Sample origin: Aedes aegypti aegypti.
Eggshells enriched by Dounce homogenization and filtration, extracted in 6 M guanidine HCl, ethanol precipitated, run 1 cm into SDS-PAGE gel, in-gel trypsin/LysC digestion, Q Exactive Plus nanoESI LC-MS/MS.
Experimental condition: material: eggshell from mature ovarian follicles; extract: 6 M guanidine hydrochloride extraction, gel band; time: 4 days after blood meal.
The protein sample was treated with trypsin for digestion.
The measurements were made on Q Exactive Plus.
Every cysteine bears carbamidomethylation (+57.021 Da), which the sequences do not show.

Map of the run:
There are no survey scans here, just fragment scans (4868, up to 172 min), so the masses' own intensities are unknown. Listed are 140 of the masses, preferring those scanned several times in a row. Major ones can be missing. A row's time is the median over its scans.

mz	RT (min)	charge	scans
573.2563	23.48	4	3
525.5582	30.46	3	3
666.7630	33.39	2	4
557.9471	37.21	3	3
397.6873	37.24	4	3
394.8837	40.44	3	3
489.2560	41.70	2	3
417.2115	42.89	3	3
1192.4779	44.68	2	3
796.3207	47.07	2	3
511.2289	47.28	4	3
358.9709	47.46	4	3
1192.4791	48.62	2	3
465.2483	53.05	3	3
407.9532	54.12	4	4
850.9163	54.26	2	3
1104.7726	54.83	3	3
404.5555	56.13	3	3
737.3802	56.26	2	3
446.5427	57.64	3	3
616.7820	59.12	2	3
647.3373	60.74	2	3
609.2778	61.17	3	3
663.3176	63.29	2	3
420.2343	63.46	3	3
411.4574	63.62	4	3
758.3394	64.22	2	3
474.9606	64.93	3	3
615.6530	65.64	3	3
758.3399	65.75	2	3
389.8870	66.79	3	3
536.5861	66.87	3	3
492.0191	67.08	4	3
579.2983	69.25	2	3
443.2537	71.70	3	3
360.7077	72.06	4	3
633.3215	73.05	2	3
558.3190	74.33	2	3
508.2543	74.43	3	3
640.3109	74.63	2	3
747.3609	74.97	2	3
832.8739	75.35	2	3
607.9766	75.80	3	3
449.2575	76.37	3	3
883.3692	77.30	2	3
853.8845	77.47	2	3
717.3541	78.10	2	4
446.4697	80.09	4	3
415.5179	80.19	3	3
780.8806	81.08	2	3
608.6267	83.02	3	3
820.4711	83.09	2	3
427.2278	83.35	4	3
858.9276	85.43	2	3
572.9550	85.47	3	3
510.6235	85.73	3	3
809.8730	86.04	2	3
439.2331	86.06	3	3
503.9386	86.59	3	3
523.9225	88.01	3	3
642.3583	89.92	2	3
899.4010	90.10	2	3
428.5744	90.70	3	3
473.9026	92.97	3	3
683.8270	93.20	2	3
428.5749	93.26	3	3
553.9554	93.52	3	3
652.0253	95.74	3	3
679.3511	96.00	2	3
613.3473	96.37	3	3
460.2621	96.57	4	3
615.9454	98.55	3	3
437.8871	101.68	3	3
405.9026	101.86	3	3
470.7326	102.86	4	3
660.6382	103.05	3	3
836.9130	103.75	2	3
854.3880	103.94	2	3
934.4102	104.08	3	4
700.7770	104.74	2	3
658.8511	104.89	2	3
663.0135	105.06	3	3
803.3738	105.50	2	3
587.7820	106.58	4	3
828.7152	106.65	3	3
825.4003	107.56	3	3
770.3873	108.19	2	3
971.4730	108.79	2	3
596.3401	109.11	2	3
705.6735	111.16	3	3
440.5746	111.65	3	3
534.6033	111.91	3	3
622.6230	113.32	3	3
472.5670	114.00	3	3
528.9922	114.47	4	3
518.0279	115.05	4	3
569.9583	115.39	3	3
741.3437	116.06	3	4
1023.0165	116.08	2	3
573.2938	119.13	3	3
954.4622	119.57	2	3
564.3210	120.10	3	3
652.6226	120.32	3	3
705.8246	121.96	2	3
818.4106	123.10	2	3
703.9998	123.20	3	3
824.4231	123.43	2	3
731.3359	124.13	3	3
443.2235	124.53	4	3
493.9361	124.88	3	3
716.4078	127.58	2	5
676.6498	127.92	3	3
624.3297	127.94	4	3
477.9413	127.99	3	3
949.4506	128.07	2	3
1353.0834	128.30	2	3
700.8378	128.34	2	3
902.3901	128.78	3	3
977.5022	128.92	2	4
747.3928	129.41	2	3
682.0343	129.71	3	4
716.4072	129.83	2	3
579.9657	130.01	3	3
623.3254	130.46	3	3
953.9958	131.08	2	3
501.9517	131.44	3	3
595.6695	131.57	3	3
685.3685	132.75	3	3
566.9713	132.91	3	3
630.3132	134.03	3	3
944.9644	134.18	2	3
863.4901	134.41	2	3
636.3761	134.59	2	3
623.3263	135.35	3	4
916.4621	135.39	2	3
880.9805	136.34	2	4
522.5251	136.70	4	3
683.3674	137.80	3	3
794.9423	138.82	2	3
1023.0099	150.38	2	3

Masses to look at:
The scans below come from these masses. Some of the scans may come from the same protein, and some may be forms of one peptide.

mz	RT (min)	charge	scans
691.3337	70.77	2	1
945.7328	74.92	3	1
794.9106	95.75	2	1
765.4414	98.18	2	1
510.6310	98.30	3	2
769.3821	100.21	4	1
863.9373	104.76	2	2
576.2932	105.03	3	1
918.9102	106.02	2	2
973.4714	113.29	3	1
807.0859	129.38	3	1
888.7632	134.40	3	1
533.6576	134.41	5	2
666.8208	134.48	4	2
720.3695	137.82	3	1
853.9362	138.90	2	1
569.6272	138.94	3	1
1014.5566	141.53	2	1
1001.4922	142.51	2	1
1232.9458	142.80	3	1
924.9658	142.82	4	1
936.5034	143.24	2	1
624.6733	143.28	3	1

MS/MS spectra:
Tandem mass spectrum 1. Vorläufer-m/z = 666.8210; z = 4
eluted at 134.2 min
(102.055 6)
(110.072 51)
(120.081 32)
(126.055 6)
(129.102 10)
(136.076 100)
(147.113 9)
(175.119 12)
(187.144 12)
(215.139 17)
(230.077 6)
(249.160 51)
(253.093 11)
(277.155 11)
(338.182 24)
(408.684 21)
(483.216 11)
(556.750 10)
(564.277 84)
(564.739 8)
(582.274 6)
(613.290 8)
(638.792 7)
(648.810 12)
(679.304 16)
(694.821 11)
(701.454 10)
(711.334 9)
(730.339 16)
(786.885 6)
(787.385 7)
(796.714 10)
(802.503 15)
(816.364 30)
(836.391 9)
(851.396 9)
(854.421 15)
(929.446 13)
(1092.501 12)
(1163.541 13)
Proposed sequence: LYGSLHNFGHDFLAYIHDPEYR
Confidence in the match: 90%
Peak annotations: imm. E at 102.055, imm. H at 110.072, imm. F at 120.081, imm. Y at 136.076, y(1) at 175.119, a(2) at 249.160, internal HD at 253.093, b(2) at 277.155, y(2) at 338.182, y(6)^2+ at 408.684, y(4) at 564.277, y(9)^2+ at 582.274, y(5) at 679.304, b(12)^2+ at 694.821, b(14)^2+ at 786.885, b(14)^2+ isotope at 787.385, y(20)^3+ at 796.714, y(6) at 816.364, y(7) at 929.446, y(8) at 1092.501, y(9) at 1163.541

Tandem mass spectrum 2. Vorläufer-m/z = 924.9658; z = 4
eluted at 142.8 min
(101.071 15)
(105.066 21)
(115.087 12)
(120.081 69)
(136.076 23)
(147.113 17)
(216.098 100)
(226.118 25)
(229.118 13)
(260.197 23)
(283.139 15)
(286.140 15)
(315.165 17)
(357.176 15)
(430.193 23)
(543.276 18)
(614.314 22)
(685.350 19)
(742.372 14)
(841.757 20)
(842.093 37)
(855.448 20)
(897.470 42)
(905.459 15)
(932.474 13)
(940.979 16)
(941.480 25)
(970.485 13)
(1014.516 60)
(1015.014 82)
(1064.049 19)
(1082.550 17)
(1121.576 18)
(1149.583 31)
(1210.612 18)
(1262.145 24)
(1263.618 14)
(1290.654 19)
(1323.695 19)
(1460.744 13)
Proposed sequence: SQVDLAAGLDFGPQGNVFATFTHLQNAPFTYEIK
Confidence in the match: 99%
Peak annotations: imm. Q at 101.071, imm. F at 120.081, imm. Y at 136.076, y(1) at 147.113, b(2) at 216.098, internal PQ at 226.118, internal DL at 229.118, y(2) at 260.197, internal GPQ at 283.139, internal GLD at 286.140, b(3) at 315.165, internal AGLD at 357.176, b(4) at 430.193, b(5) at 543.276, b(6) at 614.314, b(7) at 685.350, b(8) at 742.372, y(22)^3+ at 841.757, y(22)^3+ isotope at 842.093, b(9) at 855.448, y(7) at 897.470, y(15)^2+ at 905.459, y(16)-17^2+ at 932.474, y(16)^2+ at 940.979, y(16)^2+ isotope at 941.480, b(10) at 970.485, y(17)^2+ at 1014.516, y(17)^2+ isotope at 1015.014, y(18)^2+ at 1064.049, y(9) at 1082.550, y(20)^2+ at 1149.583, y(10) at 1210.612, y(22)^2+ at 1262.145, y(23)^2+ at 1290.654, y(11) at 1323.695, y(12) at 1460.744

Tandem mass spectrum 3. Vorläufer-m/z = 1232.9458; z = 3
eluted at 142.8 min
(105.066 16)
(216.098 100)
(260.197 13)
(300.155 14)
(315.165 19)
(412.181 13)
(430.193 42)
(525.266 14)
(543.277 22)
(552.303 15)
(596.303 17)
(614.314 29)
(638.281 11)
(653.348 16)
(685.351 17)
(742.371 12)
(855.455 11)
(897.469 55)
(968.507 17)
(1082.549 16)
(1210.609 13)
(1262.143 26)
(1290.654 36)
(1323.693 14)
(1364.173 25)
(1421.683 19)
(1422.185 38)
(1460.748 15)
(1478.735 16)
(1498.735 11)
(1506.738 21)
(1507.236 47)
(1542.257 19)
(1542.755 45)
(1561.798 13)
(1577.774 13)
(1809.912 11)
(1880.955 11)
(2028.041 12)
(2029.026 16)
Same neutral mass as scan 2, in a different charge state and at about the same time. The peaks in common include that scan's y(2), y(7), y(9), y(10), y(11), y(12), y(22)^2+ and y(23)^2+.
Proposed sequence: SQVDLAAGLDFGPQGNVFATFTHLQNAPFTYEIK
Confidence in the match: 99%
Peak annotations: b(2) at 216.098, y(2) at 260.197, internal DLA at 300.155, b(3) at 315.165, b(4)-18 at 412.181, b(4) at 430.193, b(5)-18 at 525.266, b(5) at 543.277, y(4) at 552.303, b(6)-18 at 596.303, b(6) at 614.314, internal PFTYE at 638.281, y(5) at 653.348, b(7) at 685.351, b(8) at 742.371, b(9) at 855.455, y(7) at 897.469, y(8) at 968.507, y(9) at 1082.549, y(10) at 1210.609, y(22)^2+ at 1262.143, y(23)^2+ at 1290.654, y(11) at 1323.693, y(24)^2+ at 1364.173, y(25)^2+ at 1421.683, y(25)^2+ isotope at 1422.185, y(12) at 1460.748, y(27)^2+ at 1506.738, y(27)^2+ isotope at 1507.236, y(28)^2+ at 1542.257, y(28)^2+ isotope at 1542.755, y(13) at 1561.798, y(29)^2+ at 1577.774, y(15) at 1809.912, y(16) at 1880.955

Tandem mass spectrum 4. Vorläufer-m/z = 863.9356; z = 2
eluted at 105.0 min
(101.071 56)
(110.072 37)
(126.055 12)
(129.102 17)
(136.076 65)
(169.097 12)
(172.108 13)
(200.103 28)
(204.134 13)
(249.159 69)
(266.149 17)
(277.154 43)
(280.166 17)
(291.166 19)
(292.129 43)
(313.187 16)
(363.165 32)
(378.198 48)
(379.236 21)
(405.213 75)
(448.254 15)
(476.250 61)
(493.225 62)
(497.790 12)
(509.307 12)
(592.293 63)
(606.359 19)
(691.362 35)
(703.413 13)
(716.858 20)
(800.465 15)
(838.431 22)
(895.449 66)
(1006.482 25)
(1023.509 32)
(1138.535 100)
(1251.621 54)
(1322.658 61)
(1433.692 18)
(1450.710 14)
Proposed sequence: IYQAIDQGFVVDSSGK
Confidence in the match: 99%
Peak annotations: imm. Q at 101.071, y(1)-18 at 129.102, imm. Y at 136.076, internal QA-28 at 172.108, internal QA at 200.103, y(2) at 204.134, a(2) at 249.159, b(2) at 277.154, y(3) at 291.166, internal YQ at 292.129, internal QAI at 313.187, internal YQA at 363.165, y(4) at 378.198, b(3) at 405.213, a(4) at 448.254, b(4) at 476.250, y(5) at 493.225, y(6) at 592.293, y(7) at 691.362, y(14)-18^2+ at 716.858, y(8) at 838.431, y(9) at 895.449, y(10)-17 at 1006.482, y(10) at 1023.509, y(11) at 1138.535, y(12) at 1251.621, y(13) at 1322.658, y(14)-17 at 1433.692, y(14) at 1450.710

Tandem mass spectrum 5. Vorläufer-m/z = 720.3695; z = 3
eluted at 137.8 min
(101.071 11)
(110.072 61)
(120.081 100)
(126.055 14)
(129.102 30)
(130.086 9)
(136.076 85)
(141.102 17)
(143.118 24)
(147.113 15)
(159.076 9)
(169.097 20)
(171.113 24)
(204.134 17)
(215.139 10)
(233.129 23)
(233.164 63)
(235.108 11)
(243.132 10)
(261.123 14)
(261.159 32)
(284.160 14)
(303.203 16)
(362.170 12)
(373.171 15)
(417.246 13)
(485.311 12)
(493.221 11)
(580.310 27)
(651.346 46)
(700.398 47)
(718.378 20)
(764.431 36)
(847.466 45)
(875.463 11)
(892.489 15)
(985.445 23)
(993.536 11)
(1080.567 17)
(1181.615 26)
Proposed sequence: FLETLNPYTSTQLAYNGVK
Confidence in the match: 99%
Peak annotations: imm. Q at 101.071, imm. F at 120.081, y(1)-18 at 129.102, y(1)-17 at 130.086, imm. Y at 136.076, y(1) at 147.113, internal TL at 215.139, internal PY-28 at 233.129, a(2) at 233.164, internal AY at 235.108, internal LE at 243.132, internal PY at 261.123, b(2) at 261.159, y(3) at 303.203, internal PYT at 362.170, y(4) at 417.246, y(5) at 580.310, y(6) at 651.346, b(6) at 718.378, y(7) at 764.431, y(8)-17 at 875.463, y(8) at 892.489, y(9) at 993.536, y(10) at 1080.567, y(11) at 1181.615

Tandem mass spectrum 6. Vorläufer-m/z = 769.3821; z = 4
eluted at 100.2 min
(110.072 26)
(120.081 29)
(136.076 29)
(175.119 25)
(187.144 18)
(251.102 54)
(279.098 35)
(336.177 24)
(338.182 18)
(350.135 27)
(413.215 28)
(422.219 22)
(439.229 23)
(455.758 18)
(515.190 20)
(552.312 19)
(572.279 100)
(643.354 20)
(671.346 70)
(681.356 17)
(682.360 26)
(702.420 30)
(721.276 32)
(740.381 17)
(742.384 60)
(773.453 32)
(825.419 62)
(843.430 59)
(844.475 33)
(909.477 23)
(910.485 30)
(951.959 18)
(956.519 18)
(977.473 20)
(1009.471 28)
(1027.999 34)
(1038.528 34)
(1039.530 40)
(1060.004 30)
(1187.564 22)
Proposed sequence: RTEANVATLTDFM[Oxidation]RPYSNM[Oxidation]AATNVQIK
Confidence in the match: 90%
Peak annotations: imm. F at 120.081, imm. Y at 136.076, internal YS at 251.102, b(6)^2+ at 336.177, b(8)-18^2+ at 413.215, b(8)^2+ at 422.219, b(5) at 572.279, a(6) at 643.354, b(6) at 671.346, y(6) at 702.420, b(7) at 742.384, y(7) at 773.453, b(8)-18 at 825.419, b(8) at 843.430, y(16)^2+ at 951.959, b(9) at 956.519, y(17)-64^2+ at 977.473, y(17)^2+ at 1009.471, y(18)-64^2+ at 1027.999, y(18)^2+ at 1060.004

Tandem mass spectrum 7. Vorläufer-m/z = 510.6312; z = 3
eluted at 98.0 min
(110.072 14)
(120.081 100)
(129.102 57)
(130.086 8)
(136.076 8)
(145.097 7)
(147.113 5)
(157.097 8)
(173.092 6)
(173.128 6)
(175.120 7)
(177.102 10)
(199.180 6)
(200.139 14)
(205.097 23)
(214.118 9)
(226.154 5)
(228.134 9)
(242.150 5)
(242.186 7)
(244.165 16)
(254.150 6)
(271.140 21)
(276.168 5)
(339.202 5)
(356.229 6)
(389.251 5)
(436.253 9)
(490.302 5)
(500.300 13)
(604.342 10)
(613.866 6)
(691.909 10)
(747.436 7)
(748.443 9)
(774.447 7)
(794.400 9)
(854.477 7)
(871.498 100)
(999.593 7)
Proposed sequence: FGVNLKPGLNTLTR
Confidence in the match: 99%
Peak annotations: imm. F at 120.081, internal GV-28 at 129.102, internal GV at 157.097, y(1) at 175.120, a(2) at 177.102, internal NL-28 at 200.139, b(2) at 205.097, internal VN at 214.118, internal KP at 226.154, internal NL at 228.134, internal LK at 242.186, internal GVN at 271.140, y(2) at 276.168, internal NLK at 356.229, y(3) at 389.251, y(8)^2+ at 436.253, y(4) at 490.302, y(9)^2+ at 500.300, y(5) at 604.342, y(11)^2+ at 613.866, y(13)^2+ at 691.909, y(7) at 774.447, y(8)-17 at 854.477, y(8) at 871.498, y(9) at 999.593

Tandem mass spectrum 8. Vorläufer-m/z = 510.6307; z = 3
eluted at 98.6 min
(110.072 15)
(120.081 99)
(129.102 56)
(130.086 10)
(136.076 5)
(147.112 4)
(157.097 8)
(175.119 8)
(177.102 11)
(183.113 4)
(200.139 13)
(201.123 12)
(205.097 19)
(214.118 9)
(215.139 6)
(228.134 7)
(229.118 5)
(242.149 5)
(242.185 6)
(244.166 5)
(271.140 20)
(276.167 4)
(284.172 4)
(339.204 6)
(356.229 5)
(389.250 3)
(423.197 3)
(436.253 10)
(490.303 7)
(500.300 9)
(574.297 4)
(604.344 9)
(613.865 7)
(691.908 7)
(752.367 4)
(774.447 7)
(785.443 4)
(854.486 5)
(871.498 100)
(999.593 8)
The same precursor as scan 7. Shared peaks include that scan's y(5), y(7), y(8), y(8)^2+, y(9), y(9)^2+, y(11)^2+ and y(13)^2+.
Proposed sequence: FGVNLKPGLNTLTR
Confidence in the match: 99%
Peak annotations: imm. F at 120.081, internal GV-28 at 129.102, internal GV at 157.097, y(1) at 175.119, a(2) at 177.102, internal NL-28 at 200.139, b(2) at 205.097, internal VN at 214.118, internal TL at 215.139, internal NL at 228.134, internal LK at 242.185, internal GVN at 271.140, y(2) at 276.167, internal NLK at 356.229, y(3) at 389.250, y(8)^2+ at 436.253, y(4) at 490.303, y(9)^2+ at 500.300, y(5) at 604.344, y(11)^2+ at 613.865, y(13)^2+ at 691.908, y(7) at 774.447, y(8) at 871.498, y(9) at 999.593

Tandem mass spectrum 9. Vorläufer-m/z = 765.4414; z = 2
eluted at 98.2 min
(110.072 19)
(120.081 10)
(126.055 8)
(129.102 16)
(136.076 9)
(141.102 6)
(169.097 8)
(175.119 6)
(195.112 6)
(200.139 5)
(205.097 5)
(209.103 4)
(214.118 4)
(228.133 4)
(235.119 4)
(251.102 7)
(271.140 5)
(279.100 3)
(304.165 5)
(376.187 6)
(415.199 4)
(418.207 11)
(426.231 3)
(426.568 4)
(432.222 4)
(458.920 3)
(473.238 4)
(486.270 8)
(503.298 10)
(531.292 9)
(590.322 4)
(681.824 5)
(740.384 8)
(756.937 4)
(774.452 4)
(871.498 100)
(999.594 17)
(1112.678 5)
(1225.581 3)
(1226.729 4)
The same neutral mass as scan 8, in a different charge state and at about the same time. Recurring here: that scan's b(2), y(1), y(7), y(8) and y(9).
Proposed sequence: FGVNLKPGLNTLTR
Confidence in the match: 99%
Peak annotations: imm. F at 120.081, y(1) at 175.119, internal NL-28 at 200.139, b(2) at 205.097, internal VN at 214.118, internal NL at 228.133, internal GVN at 271.140, b(3) at 304.165, b(4) at 418.207, a(5) at 503.298, b(5) at 531.292, precursor-17^2+ at 756.937, y(7) at 774.452, y(8) at 871.498, y(9) at 999.594, y(10) at 1112.678, y(11) at 1226.729

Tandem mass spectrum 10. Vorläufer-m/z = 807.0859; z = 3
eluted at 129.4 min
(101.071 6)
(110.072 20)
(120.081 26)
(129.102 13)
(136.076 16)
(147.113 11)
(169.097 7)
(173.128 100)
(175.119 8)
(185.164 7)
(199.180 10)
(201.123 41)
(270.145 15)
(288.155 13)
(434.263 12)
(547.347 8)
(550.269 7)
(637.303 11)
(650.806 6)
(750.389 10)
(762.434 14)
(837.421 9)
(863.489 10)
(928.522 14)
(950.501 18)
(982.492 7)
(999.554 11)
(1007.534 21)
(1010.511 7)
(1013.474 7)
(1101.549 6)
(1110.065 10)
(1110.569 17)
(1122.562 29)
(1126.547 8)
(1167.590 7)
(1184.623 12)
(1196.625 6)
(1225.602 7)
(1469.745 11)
Proposed sequence: SLSLANNHISFIDGSTSQLSSLK
Confidence in the match: 99%
Peak annotations: imm. Q at 101.071, imm. H at 110.072, imm. F at 120.081, y(1)-18 at 129.102, y(1) at 147.113, a(2) at 173.128, b(2) at 201.123, b(3)-18 at 270.145, b(3) at 288.155, y(4) at 434.263, y(5) at 547.347, y(7) at 762.434, b(8) at 837.421, y(8) at 863.489, b(9) at 950.501, y(10) at 1007.534, y(21)-17^2+ at 1101.549, y(21)^2+ at 1110.065, y(21)^2+ isotope at 1110.569, y(11) at 1122.562, b(11)-17 at 1167.590, b(14) at 1469.745

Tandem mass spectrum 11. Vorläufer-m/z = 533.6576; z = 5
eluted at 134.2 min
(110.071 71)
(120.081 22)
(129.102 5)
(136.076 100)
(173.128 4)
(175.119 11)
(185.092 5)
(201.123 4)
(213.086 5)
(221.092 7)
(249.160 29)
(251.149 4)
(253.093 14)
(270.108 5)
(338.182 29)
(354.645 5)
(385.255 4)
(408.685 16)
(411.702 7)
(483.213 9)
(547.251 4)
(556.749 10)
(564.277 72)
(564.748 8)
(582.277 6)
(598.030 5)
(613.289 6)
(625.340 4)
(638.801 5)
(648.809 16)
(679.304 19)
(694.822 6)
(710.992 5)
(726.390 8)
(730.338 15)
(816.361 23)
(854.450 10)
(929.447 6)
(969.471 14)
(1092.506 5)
Same neutral mass as scan 1, at another charge and at about the same time. The peaks in common include scan 1's y(2), y(4), y(5), y(6), y(6)^2+, y(7), y(8) and y(9)^2+.
Proposed sequence: LYGSLHNFGHDFLAYIHDPEYR
Confidence in the match: 90%
Peak annotations: imm. H at 110.071, imm. F at 120.081, imm. Y at 136.076, internal SL-28 at 173.128, y(1) at 175.119, internal DP-28 at 185.092, internal SL at 201.123, internal DP at 213.086, internal YG at 221.092, a(2) at 249.160, internal LH at 251.149, internal HD at 253.093, y(2) at 338.182, y(6)^2+ at 408.685, y(4)-17 at 547.251, y(4) at 564.277, y(9)^2+ at 582.277, y(5) at 679.304, b(12)^2+ at 694.822, y(17)^3+ at 710.992, y(6) at 816.361, y(7) at 929.447, y(8) at 1092.506

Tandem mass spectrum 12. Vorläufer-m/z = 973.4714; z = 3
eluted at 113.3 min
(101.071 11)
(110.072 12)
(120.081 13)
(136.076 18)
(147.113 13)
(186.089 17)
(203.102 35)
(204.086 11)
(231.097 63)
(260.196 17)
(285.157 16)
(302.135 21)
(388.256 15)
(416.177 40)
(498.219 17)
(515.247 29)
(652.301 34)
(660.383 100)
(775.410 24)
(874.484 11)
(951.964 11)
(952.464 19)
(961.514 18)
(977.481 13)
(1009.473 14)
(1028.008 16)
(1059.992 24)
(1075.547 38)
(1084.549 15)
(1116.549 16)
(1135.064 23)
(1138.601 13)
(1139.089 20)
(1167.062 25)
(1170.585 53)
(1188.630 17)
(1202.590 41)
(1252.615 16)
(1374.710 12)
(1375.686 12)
Relative to scan 6, the neutral mass is about 156.11 Da lighter. The peaks in common include that scan's y(16)^2+, y(17)^2+ and y(18)^2+. Moved by the same mass: scan 6's b(5) to 416.177 (b(4) here), b(6) to 515.247 (b(5) here).
Proposed sequence: TEANVATLTDFM[Oxidation]RPYSNM[Oxidation]AATNVQIK
Confidence in the match: 90%
Peak annotations: imm. Q at 101.071, imm. F at 120.081, imm. Y at 136.076, y(1) at 147.113, internal AN at 186.089, a(2) at 203.102, b(2) at 231.097, y(2) at 260.196, internal ANV at 285.157, b(3) at 302.135, y(3) at 388.256, b(4) at 416.177, b(5)-17 at 498.219, b(5) at 515.247, y(16)^2+ at 951.964, y(16)^2+ isotope at 952.464, y(17)-64^2+ at 977.481, y(17)^2+ at 1009.473, y(18)-64^2+ at 1028.008, y(18)^2+ at 1059.992, y(19)-64^2+ at 1084.549, y(19)^2+ at 1116.549, y(20)-64^2+ at 1135.064, y(20)^2+ at 1167.062, y(21)-64^2+ at 1170.585, y(21)^2+ at 1202.590

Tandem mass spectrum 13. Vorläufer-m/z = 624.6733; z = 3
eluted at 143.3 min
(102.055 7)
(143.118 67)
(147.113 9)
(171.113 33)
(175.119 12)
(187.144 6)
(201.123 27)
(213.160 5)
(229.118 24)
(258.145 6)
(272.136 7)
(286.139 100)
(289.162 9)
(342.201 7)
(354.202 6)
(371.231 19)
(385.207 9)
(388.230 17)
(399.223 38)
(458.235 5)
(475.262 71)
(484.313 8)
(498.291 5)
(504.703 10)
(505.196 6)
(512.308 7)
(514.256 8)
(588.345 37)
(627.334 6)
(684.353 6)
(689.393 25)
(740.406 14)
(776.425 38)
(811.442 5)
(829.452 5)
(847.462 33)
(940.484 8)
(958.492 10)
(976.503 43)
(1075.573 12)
Proposed sequence: GIDILGDLVEASTLSVNR
Confidence in the match: 99%
Peak annotations: imm. E at 102.055, a(2) at 143.118, b(2) at 171.113, y(1) at 175.119, internal LS at 201.123, internal LV at 213.160, internal ID at 229.118, a(3) at 258.145, y(2)-17 at 272.136, b(3) at 286.139, y(2) at 289.162, internal IDI at 342.201, a(4) at 371.231, internal GDLV at 385.207, y(3) at 388.230, b(4) at 399.223, y(4)-17 at 458.235, y(4) at 475.262, a(5) at 484.313, b(5) at 512.308, y(5) at 588.345, b(7) at 684.353, y(6) at 689.393, y(7) at 776.425, y(8)-18 at 829.452, y(8) at 847.462, y(9)-18 at 958.492, y(9) at 976.503, y(10) at 1075.573

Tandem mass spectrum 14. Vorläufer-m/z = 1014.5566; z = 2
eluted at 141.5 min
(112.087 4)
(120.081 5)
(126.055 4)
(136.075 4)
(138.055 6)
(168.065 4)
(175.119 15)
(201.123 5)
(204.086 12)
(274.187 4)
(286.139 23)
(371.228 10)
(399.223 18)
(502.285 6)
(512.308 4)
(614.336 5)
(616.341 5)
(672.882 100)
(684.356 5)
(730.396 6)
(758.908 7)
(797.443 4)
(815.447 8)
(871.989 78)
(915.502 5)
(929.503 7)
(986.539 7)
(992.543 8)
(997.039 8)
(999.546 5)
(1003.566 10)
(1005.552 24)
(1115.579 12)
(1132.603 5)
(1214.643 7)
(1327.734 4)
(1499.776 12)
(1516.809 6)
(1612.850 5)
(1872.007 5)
Compared with scan 13, this peptide measures about 156.10 Da heavier. Shared peaks include scan 13's b(3), b(4), b(5), b(7) and y(1). Shifted by that mass: that scan's y(8) to 1003.566 (y(9) here), y(9) to 1132.603 (y(10) here).
Proposed sequence: GIDILGDLVEASTLSVNRR
Confidence in the match: 99%
Peak annotations: imm. R-17 at 112.087, y(1) at 175.119, internal LS at 201.123, b(3) at 286.139, a(4) at 371.228, b(4) at 399.223, y(9)^2+ at 502.285, b(5) at 512.308, y(5)-17 at 614.336, y(11)^2+ at 616.341, y(12)^2+ at 672.882, b(7) at 684.356, y(13)^2+ at 730.396, y(14)^2+ at 758.908, b(8) at 797.443, y(15)^2+ at 815.447, y(16)^2+ at 871.989, y(8)-17 at 915.502, y(17)^2+ at 929.503, y(9)-17 at 986.539, y(9) at 1003.566, precursor-18^2+ at 1005.552, y(10)-17 at 1115.579, y(10) at 1132.603, y(11)-17 at 1214.643, y(12)-17 at 1327.734, y(14)-17 at 1499.776, y(14) at 1516.809, y(15)-17 at 1612.850

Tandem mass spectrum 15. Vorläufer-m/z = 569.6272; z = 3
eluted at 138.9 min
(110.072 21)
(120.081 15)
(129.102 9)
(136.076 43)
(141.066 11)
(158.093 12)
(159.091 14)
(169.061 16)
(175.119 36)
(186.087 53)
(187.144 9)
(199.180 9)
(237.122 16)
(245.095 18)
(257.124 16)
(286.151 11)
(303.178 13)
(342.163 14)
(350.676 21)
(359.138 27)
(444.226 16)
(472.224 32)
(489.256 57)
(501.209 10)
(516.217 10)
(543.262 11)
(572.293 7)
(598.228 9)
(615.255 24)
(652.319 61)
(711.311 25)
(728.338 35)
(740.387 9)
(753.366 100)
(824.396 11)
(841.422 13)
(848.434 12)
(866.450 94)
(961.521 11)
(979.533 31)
Proposed sequence: ANAPM[Oxidation]NILLTYWQR
Confidence in the match: 99%
Peak annotations: imm. Y at 136.076, a(2) at 158.093, imm. W at 159.091, b(2)-17 at 169.061, y(1) at 175.119, b(2) at 186.087, internal PM[Oxidation] at 245.095, b(3) at 257.124, y(2)-17 at 286.151, y(2) at 303.178, internal PM[Oxidation]N at 359.138, internal PM[Oxidation]NI at 472.224, y(3) at 489.256, b(5) at 501.209, b(6)-17 at 598.228, b(6) at 615.255, y(4) at 652.319, b(7)-17 at 711.311, b(7) at 728.338, y(5) at 753.366, b(8)-17 at 824.396, b(8) at 841.422, y(6)-18 at 848.434, y(6) at 866.450, y(7)-18 at 961.521, y(7) at 979.533

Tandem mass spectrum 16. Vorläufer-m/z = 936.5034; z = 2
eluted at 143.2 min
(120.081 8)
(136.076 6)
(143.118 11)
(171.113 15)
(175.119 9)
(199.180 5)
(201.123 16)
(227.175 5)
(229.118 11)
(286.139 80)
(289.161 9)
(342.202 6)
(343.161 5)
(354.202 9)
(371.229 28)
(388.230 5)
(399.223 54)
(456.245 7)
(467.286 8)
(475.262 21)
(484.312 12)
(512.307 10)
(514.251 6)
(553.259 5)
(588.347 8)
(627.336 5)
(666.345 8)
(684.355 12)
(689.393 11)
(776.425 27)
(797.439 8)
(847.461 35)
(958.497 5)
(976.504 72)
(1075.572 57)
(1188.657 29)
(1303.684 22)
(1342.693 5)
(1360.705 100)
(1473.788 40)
Same neutral mass as scan 13, in a different charge state and at about the same time. Recurring here: scan 13's y(3), y(4), y(5), y(6), y(7), y(8), y(9) and y(10).
Proposed sequence: GIDILGDLVEASTLSVNR
Confidence in the match: 99%
Peak annotations: a(2) at 143.118, b(2) at 171.113, y(1) at 175.119, internal IL-28 at 199.180, internal LS at 201.123, internal IL at 227.175, internal ID at 229.118, b(3) at 286.139, y(2) at 289.161, internal IDI at 342.202, a(4) at 371.229, y(3) at 388.230, b(4) at 399.223, y(4) at 475.262, a(5) at 484.312, b(5) at 512.307, y(5) at 588.347, b(7)-18 at 666.345, b(7) at 684.355, y(6) at 689.393, y(7) at 776.425, b(8) at 797.439, y(8) at 847.461, y(9)-18 at 958.497, y(9) at 976.504, y(10) at 1075.572, y(11) at 1188.657, y(12) at 1303.684, y(13)-18 at 1342.693, y(13) at 1360.705, y(14) at 1473.788

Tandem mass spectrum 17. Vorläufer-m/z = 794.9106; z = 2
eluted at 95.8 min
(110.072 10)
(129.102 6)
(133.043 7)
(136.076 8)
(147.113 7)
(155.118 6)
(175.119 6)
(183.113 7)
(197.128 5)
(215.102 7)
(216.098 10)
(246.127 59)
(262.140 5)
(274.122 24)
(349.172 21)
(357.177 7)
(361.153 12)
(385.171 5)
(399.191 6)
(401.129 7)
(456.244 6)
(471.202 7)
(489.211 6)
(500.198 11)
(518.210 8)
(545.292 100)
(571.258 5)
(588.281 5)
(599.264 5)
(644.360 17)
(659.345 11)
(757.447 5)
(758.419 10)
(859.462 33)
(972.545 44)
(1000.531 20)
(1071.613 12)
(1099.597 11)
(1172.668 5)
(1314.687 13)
Proposed sequence: VDSDTVITVNELQR
Confidence in the match: 99%
Peak annotations: y(1) at 175.119, b(2) at 215.102, internal NEL at 357.177, internal VNEL at 456.244, b(5)-18 at 500.198, b(5) at 518.210, b(6)-18 at 599.264, y(5) at 659.345, y(6) at 758.419, y(7) at 859.462, y(8) at 972.545, y(9) at 1071.613, y(10) at 1172.668

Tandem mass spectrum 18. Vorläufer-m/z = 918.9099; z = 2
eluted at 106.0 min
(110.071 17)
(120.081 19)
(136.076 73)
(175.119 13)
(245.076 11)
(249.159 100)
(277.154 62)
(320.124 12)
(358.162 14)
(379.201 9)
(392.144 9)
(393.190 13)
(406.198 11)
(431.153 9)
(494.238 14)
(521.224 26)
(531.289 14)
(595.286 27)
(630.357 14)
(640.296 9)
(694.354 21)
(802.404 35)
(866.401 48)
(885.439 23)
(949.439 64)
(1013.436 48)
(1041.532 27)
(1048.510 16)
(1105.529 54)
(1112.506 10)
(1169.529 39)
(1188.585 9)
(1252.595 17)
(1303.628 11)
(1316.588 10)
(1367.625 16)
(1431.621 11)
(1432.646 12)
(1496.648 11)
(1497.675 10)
Proposed sequence: YLEDFGVM[Oxidation]GDVTTAM[Oxidation]R
Confidence in the match: 99%
Peak annotations: imm. F at 120.081, imm. Y at 136.076, y(1) at 175.119, internal ED at 245.076, a(2) at 249.159, b(2) at 277.154, internal DFG at 320.124, internal LED at 358.162, internal EDF at 392.144, y(3) at 393.190, b(3) at 406.198, y(4) at 494.238, b(4) at 521.224, y(5)-64 at 531.289, y(5) at 595.286, y(6)-64 at 630.357, y(6) at 694.354, y(8)-64 at 802.404, y(8) at 866.401, y(9)-64 at 949.439, y(9) at 1013.436, y(10)-64 at 1048.510, y(11)-64 at 1105.529, y(10) at 1112.506, y(11) at 1169.529, y(12)-64 at 1252.595, y(12) at 1316.588, y(13)-64 at 1367.625, y(13) at 1431.621

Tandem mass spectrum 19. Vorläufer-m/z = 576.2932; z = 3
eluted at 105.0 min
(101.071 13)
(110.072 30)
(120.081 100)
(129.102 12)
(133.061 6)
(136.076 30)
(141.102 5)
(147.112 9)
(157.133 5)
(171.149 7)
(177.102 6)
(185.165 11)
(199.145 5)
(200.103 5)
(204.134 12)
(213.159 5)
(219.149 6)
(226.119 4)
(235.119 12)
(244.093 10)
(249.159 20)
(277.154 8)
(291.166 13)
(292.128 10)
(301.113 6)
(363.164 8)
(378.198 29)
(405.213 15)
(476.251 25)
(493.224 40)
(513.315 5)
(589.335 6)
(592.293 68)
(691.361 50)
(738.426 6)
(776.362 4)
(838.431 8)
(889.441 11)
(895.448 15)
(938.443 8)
Same neutral mass as scan 4, at another charge and at about the same time. Recurring here: that scan's y(2), y(3), y(4), y(5), y(6), y(7), y(8) and y(9).
Proposed sequence: IYQAIDQGFVVDSSGK
Confidence in the match: 99%
Peak annotations: imm. Q at 101.071, imm. F at 120.081, y(1)-18 at 129.102, imm. Y at 136.076, y(1) at 147.112, internal VV-28 at 171.149, internal VV at 199.145, internal QA at 200.103, y(2) at 204.134, internal DQ at 244.093, a(2) at 249.159, b(2) at 277.154, y(3) at 291.166, internal YQ at 292.128, internal DQG at 301.113, internal YQA at 363.164, y(4) at 378.198, b(3) at 405.213, b(4) at 476.251, y(5) at 493.224, b(5) at 589.335, y(6) at 592.293, y(7) at 691.361, y(8) at 838.431, b(8) at 889.441, y(9) at 895.448

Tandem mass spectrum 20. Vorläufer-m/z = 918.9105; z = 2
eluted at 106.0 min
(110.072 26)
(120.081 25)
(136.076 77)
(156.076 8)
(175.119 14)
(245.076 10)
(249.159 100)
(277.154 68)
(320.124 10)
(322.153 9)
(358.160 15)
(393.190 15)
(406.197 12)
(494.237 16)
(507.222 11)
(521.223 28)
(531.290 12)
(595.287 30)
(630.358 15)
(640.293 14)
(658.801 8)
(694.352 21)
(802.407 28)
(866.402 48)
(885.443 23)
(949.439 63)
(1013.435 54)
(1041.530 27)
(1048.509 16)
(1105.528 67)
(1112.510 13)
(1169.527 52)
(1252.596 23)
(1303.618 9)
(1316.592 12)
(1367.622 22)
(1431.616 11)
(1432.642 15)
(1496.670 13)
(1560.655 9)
The same precursor as scan 18 and at about the same time. The peaks in common include that scan's y(5), y(6), y(8), y(9), y(10), y(11), y(12) and y(13).
Proposed sequence: YLEDFGVM[Oxidation]GDVTTAM[Oxidation]R
Confidence in the match: 99%
Peak annotations: imm. F at 120.081, imm. Y at 136.076, y(1) at 175.119, internal ED at 245.076, a(2) at 249.159, b(2) at 277.154, internal DFG at 320.124, y(2) at 322.153, internal LED at 358.160, y(3) at 393.190, b(3) at 406.197, y(4) at 494.237, y(9)^2+ at 507.222, b(4) at 521.223, y(5)-64 at 531.290, y(5) at 595.287, y(6)-64 at 630.358, y(12)^2+ at 658.801, y(6) at 694.352, y(8)-64 at 802.407, y(8) at 866.402, y(9)-64 at 949.439, y(9) at 1013.435, y(10)-64 at 1048.509, y(11)-64 at 1105.528, y(10) at 1112.510, y(11) at 1169.527, y(12)-64 at 1252.596, y(12) at 1316.592, y(13)-64 at 1367.622, y(13) at 1431.616, y(14)-64 at 1496.670, y(14) at 1560.655

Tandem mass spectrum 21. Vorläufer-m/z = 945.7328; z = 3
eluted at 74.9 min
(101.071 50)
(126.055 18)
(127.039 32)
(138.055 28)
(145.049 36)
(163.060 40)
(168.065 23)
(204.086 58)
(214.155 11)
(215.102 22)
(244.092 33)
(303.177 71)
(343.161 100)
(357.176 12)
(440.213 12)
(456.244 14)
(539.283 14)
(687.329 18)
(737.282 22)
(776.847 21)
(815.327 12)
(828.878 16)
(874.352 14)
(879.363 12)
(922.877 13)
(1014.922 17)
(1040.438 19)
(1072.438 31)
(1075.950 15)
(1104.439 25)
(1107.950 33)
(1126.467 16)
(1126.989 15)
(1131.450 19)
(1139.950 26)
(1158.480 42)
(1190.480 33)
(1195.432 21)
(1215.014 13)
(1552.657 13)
Proposed sequence: no peptide assigned

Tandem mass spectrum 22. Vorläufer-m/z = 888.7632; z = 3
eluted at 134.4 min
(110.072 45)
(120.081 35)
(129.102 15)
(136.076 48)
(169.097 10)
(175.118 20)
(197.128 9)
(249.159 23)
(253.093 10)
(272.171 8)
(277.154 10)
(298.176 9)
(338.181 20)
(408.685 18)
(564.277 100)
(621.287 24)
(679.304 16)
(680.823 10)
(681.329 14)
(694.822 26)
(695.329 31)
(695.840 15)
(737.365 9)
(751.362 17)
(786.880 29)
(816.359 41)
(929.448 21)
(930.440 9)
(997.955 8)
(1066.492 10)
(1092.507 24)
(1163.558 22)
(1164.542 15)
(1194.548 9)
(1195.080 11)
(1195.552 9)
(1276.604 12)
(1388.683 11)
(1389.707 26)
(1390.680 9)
The same neutral mass as scan 1, in a different charge state and at about the same time. Shared peaks include scan 1's y(1), y(2), y(4), y(5), y(6), y(6)^2+, y(7) and y(8).
Proposed sequence: LYGSLHNFGHDFLAYIHDPEYR
Confidence in the match: 90%
Peak annotations: imm. H at 110.072, imm. F at 120.081, imm. Y at 136.076, y(1) at 175.118, a(2) at 249.159, internal HD at 253.093, b(2) at 277.154, y(2) at 338.181, y(6)^2+ at 408.685, y(4) at 564.277, b(11)^2+ at 621.287, y(5) at 679.304, b(12)^2+ at 694.822, b(12)^2+ isotope at 695.329, b(13)^2+ at 751.362, b(14)^2+ at 786.880, y(6) at 816.359, y(7) at 929.448, y(8) at 1092.507, y(20)^2+ at 1194.548

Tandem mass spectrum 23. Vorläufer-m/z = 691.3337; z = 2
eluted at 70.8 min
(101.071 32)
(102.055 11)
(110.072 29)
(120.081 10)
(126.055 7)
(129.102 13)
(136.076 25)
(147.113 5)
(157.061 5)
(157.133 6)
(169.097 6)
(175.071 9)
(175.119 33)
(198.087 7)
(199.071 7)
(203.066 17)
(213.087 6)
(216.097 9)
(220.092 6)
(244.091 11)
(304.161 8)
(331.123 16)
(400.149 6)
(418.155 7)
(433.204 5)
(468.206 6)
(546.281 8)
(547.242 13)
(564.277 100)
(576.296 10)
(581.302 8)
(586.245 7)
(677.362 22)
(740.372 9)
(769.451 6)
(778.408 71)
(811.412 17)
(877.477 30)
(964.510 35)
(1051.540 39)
Proposed sequence: SDQSSVTIPYER
Confidence in the match: 99%
Peak annotations: imm. Q at 101.071, imm. E at 102.055, imm. Y at 136.076, a(2) at 175.071, y(1) at 175.119, internal QS-18 at 198.087, b(2) at 203.066, internal QS at 216.097, internal DQ at 244.091, y(2) at 304.161, b(3) at 331.123, b(4)-18 at 400.149, b(4) at 418.155, y(4) at 564.277, y(10)-18^2+ at 581.302, b(6)-18 at 586.245, y(5) at 677.362, y(6) at 778.408, y(7) at 877.477, y(8) at 964.510, y(9) at 1051.540

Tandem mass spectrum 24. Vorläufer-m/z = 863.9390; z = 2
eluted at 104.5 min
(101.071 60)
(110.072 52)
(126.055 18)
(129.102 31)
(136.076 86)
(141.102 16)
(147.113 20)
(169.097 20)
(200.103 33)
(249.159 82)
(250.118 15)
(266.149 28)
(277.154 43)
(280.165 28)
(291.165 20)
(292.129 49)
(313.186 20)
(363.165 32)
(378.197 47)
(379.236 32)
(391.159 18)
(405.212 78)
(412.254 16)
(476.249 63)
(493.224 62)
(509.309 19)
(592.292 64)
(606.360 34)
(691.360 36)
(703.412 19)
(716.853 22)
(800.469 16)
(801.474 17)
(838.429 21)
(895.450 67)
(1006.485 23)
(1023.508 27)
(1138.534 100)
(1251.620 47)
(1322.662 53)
Same neutral mass as scan 19, in a different charge state. Recurring here: scan 19's y(1), y(3), y(4), y(5), y(6), y(7), y(8) and y(9).
Proposed sequence: IYQAIDQGFVVDSSGK
Confidence in the match: 99%
Peak annotations: imm. Q at 101.071, y(1)-18 at 129.102, imm. Y at 136.076, y(1) at 147.113, internal QA at 200.103, a(2) at 249.159, b(2) at 277.154, y(3) at 291.165, internal YQ at 292.129, internal QAI at 313.186, internal YQA at 363.165, y(4) at 378.197, b(3) at 405.212, b(4) at 476.249, y(5) at 493.224, y(6) at 592.292, y(7) at 691.360, y(14)-18^2+ at 716.853, y(8) at 838.429, y(9) at 895.450, y(10)-17 at 1006.485, y(10) at 1023.508, y(11) at 1138.534, y(12) at 1251.620, y(13) at 1322.662

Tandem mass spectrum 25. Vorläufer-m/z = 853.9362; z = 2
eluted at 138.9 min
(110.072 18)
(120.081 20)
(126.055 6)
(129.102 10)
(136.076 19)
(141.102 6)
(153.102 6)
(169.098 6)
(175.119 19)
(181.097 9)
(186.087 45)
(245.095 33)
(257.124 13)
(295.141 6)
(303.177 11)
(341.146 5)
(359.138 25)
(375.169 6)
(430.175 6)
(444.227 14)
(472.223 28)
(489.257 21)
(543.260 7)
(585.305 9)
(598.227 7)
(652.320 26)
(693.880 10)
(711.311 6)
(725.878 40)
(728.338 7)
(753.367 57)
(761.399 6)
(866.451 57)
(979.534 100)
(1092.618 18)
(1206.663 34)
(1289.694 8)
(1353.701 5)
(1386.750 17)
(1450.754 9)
Same neutral mass as scan 15, at another charge and at about the same time. Shared peaks include scan 15's b(7), y(1), y(2), y(3), y(4), y(5), y(6) and y(7).
Proposed sequence: ANAPM[Oxidation]NILLTYWQR
Confidence in the match: 99%
Peak annotations: imm. Y at 136.076, internal AP-28 at 141.102, internal AP at 169.098, y(1) at 175.119, b(2) at 186.087, internal PM[Oxidation] at 245.095, b(3) at 257.124, y(2) at 303.177, internal PM[Oxidation]N at 359.138, internal M[Oxidation]NI at 375.169, internal NAPM[Oxidation] at 430.175, internal PM[Oxidation]NI at 472.223, y(3) at 489.257, internal PM[Oxidation]NIL at 585.305, b(6)-17 at 598.227, y(4) at 652.320, y(11)-64^2+ at 693.880, b(7)-17 at 711.311, y(11)^2+ at 725.878, b(7) at 728.338, y(5) at 753.367, y(12)^2+ at 761.399, y(6) at 866.451, y(7) at 979.534, y(8) at 1092.618, y(9) at 1206.663, y(10)-64 at 1289.694, y(10) at 1353.701, y(11)-64 at 1386.750, y(11) at 1450.754

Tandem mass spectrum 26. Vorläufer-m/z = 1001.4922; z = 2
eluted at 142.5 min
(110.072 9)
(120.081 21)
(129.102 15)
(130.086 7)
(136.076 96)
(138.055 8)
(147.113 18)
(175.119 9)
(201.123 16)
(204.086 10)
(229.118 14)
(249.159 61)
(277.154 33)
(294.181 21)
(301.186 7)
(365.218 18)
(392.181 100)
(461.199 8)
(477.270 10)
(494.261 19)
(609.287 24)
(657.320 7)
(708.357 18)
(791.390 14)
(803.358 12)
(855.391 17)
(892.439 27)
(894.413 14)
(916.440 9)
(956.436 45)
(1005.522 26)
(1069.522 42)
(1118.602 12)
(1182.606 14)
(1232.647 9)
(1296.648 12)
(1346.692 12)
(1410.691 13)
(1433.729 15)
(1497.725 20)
Proposed sequence: YLDLSNNLLTM[Oxidation]VDEAFK
Confidence in the match: 99%
Peak annotations: imm. F at 120.081, y(1)-18 at 129.102, y(1)-17 at 130.086, imm. Y at 136.076, y(1) at 147.113, internal LS at 201.123, internal LD at 229.118, a(2) at 249.159, b(2) at 277.154, y(2) at 294.181, y(3) at 365.218, b(3) at 392.181, y(4) at 494.261, y(5) at 609.287, y(6) at 708.357, y(7)-64 at 791.390, b(7)-17 at 803.358, y(7) at 855.391, y(8)-64 at 892.439, b(8)-17 at 916.440, y(8) at 956.436, y(9)-64 at 1005.522, y(9) at 1069.522, y(10)-64 at 1118.602, y(10) at 1182.606, y(11)-64 at 1232.647, y(11) at 1296.648, y(12)-64 at 1346.692, y(12) at 1410.691, y(13)-64 at 1433.729, y(13) at 1497.725

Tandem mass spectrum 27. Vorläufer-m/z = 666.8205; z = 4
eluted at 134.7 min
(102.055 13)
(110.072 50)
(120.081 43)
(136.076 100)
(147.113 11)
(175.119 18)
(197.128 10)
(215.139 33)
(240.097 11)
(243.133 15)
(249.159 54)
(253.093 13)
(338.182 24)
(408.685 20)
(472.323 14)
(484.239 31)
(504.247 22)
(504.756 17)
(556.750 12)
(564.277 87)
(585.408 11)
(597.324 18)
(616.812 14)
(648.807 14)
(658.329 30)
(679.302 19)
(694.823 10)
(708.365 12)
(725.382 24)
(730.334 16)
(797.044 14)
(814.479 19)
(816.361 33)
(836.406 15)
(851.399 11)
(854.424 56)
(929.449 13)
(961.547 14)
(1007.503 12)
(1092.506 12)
Same neutral mass as scan 11, at another charge. Shared peaks include scan 11's y(1), y(2), y(4), y(5), y(6), y(6)^2+, y(7) and y(8).
Proposed sequence: LYGSLHNFGHDFLAYIHDPEYR
Confidence in the match: 90%
Peak annotations: imm. E at 102.055, imm. H at 110.072, imm. F at 120.081, imm. Y at 136.076, y(1) at 175.119, a(2) at 249.159, internal HD at 253.093, y(2) at 338.182, y(6)^2+ at 408.685, y(4) at 564.277, y(5) at 679.302, b(12)^2+ at 694.823, y(6) at 816.361, y(7) at 929.449, y(8) at 1092.506

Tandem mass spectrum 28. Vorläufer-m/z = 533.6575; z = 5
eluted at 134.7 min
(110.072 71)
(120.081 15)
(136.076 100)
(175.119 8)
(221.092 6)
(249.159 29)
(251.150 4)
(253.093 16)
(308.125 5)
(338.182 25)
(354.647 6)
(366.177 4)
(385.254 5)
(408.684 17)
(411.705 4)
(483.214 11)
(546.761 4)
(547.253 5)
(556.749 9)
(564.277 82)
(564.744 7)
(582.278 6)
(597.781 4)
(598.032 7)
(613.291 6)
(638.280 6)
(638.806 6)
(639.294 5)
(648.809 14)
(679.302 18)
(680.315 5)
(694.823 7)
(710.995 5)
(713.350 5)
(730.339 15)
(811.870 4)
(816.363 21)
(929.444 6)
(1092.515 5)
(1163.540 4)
Same precursor as scan 11. Recurring here: scan 11's y(4), y(5), y(6), y(6)^2+, y(7), y(8), y(9)^2+ and y(17)^3+.
Proposed sequence: LYGSLHNFGHDFLAYIHDPEYR
Confidence in the match: 90%
Peak annotations: imm. H at 110.072, imm. F at 120.081, imm. Y at 136.076, y(1) at 175.119, internal YG at 221.092, a(2) at 249.159, internal LH at 251.150, internal HD at 253.093, internal YGS at 308.125, y(2) at 338.182, internal IHD at 366.177, y(6)^2+ at 408.684, y(8)^2+ at 546.761, y(4)-17 at 547.253, y(4) at 564.277, y(9)^2+ at 582.278, y(5) at 679.302, b(12)^2+ at 694.823, y(17)^3+ at 710.995, y(6) at 816.363, y(7) at 929.444, y(8) at 1092.515, y(9) at 1163.540

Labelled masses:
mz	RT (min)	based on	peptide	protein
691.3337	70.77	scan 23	SDQSSVTIPYER	Tyrosinase copper-binding domain-containing protein (Q16P46)
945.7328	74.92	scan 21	unknown	-
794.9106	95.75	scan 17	VDSDTVITVNELQR	Tyrosinase copper-binding domain-containing protein (Q16P46)
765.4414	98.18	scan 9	FGVNLKPGLNTLTR	Tyrosinase copper-binding domain-containing protein (Q16P46)
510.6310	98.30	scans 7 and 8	FGVNLKPGLNTLTR	Tyrosinase copper-binding domain-containing protein (Q16P46)
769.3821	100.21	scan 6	RTEANVATLTDFM[Oxidation]RPYSNM[Oxidation]AATNVQIK	Tyrosinase copper-binding domain-containing protein (Q16P46)
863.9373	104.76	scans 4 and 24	IYQAIDQGFVVDSSGK	Tyrosinase copper-binding domain-containing protein (Q16P46)
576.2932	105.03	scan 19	IYQAIDQGFVVDSSGK	Tyrosinase copper-binding domain-containing protein (Q16P46)
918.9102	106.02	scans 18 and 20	YLEDFGVM[Oxidation]GDVTTAM[Oxidation]R	Tyrosinase copper-binding domain-containing protein (Q16P46)
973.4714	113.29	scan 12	TEANVATLTDFM[Oxidation]RPYSNM[Oxidation]AATNVQIK	Tyrosinase copper-binding domain-containing protein (Q16P46)
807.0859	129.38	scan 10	SLSLANNHISFIDGSTSQLSSLK	AAEL012086-PA (Q16N51)
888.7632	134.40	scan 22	LYGSLHNFGHDFLAYIHDPEYR	Tyrosinase copper-binding domain-containing protein (Q16P46)
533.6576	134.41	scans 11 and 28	LYGSLHNFGHDFLAYIHDPEYR	Tyrosinase copper-binding domain-containing protein (Q16P46)
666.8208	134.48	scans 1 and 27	LYGSLHNFGHDFLAYIHDPEYR	Tyrosinase copper-binding domain-containing protein (Q16P46)
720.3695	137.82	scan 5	FLETLNPYTSTQLAYNGVK	Tyrosinase copper-binding domain-containing protein (Q16P46)
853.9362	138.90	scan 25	ANAPM[Oxidation]NILLTYWQR	Tyrosinase copper-binding domain-containing protein (Q16P46)
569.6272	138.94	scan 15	ANAPM[Oxidation]NILLTYWQR	Tyrosinase copper-binding domain-containing protein (Q16P46)
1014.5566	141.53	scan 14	GIDILGDLVEASTLSVNRR	Tyrosinase copper-binding domain-containing protein (Q16P46)
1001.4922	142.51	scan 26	YLDLSNNLLTM[Oxidation]VDEAFK	AAEL012086-PA (Q16N51)
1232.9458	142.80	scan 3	SQVDLAAGLDFGPQGNVFATFTHLQNAPFTYEIK	Tyrosinase copper-binding domain-containing protein (Q16P46)
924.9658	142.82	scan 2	SQVDLAAGLDFGPQGNVFATFTHLQNAPFTYEIK	Tyrosinase copper-binding domain-containing protein (Q16P46)
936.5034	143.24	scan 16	GIDILGDLVEASTLSVNR	Tyrosinase copper-binding domain-containing protein (Q16P46)
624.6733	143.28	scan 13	GIDILGDLVEASTLSVNR	Tyrosinase copper-binding domain-containing protein (Q16P46)

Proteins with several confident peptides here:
- Scans 1, 2, 3, 4, 5, 6, 7, 8, 9, 11, 12, 13, 14, 15, 16, 17, 18, 19, 20, 22, 23, 24, 25, 27 and 28: 13 peptides of Tyrosinase copper-binding domain-containing protein (5575366, Q16P46). These scans cover residues 298-311, 316-331, 340-396, 414-432, 443-490, 533-546, 548-559 and 653-679 of its 688 residues.
- Scans 10 and 26: 2 peptides of AAEL012086-PA (AaeL_AAEL012086, Q16N51). These scans cover residues 190-229 of its 498 residues.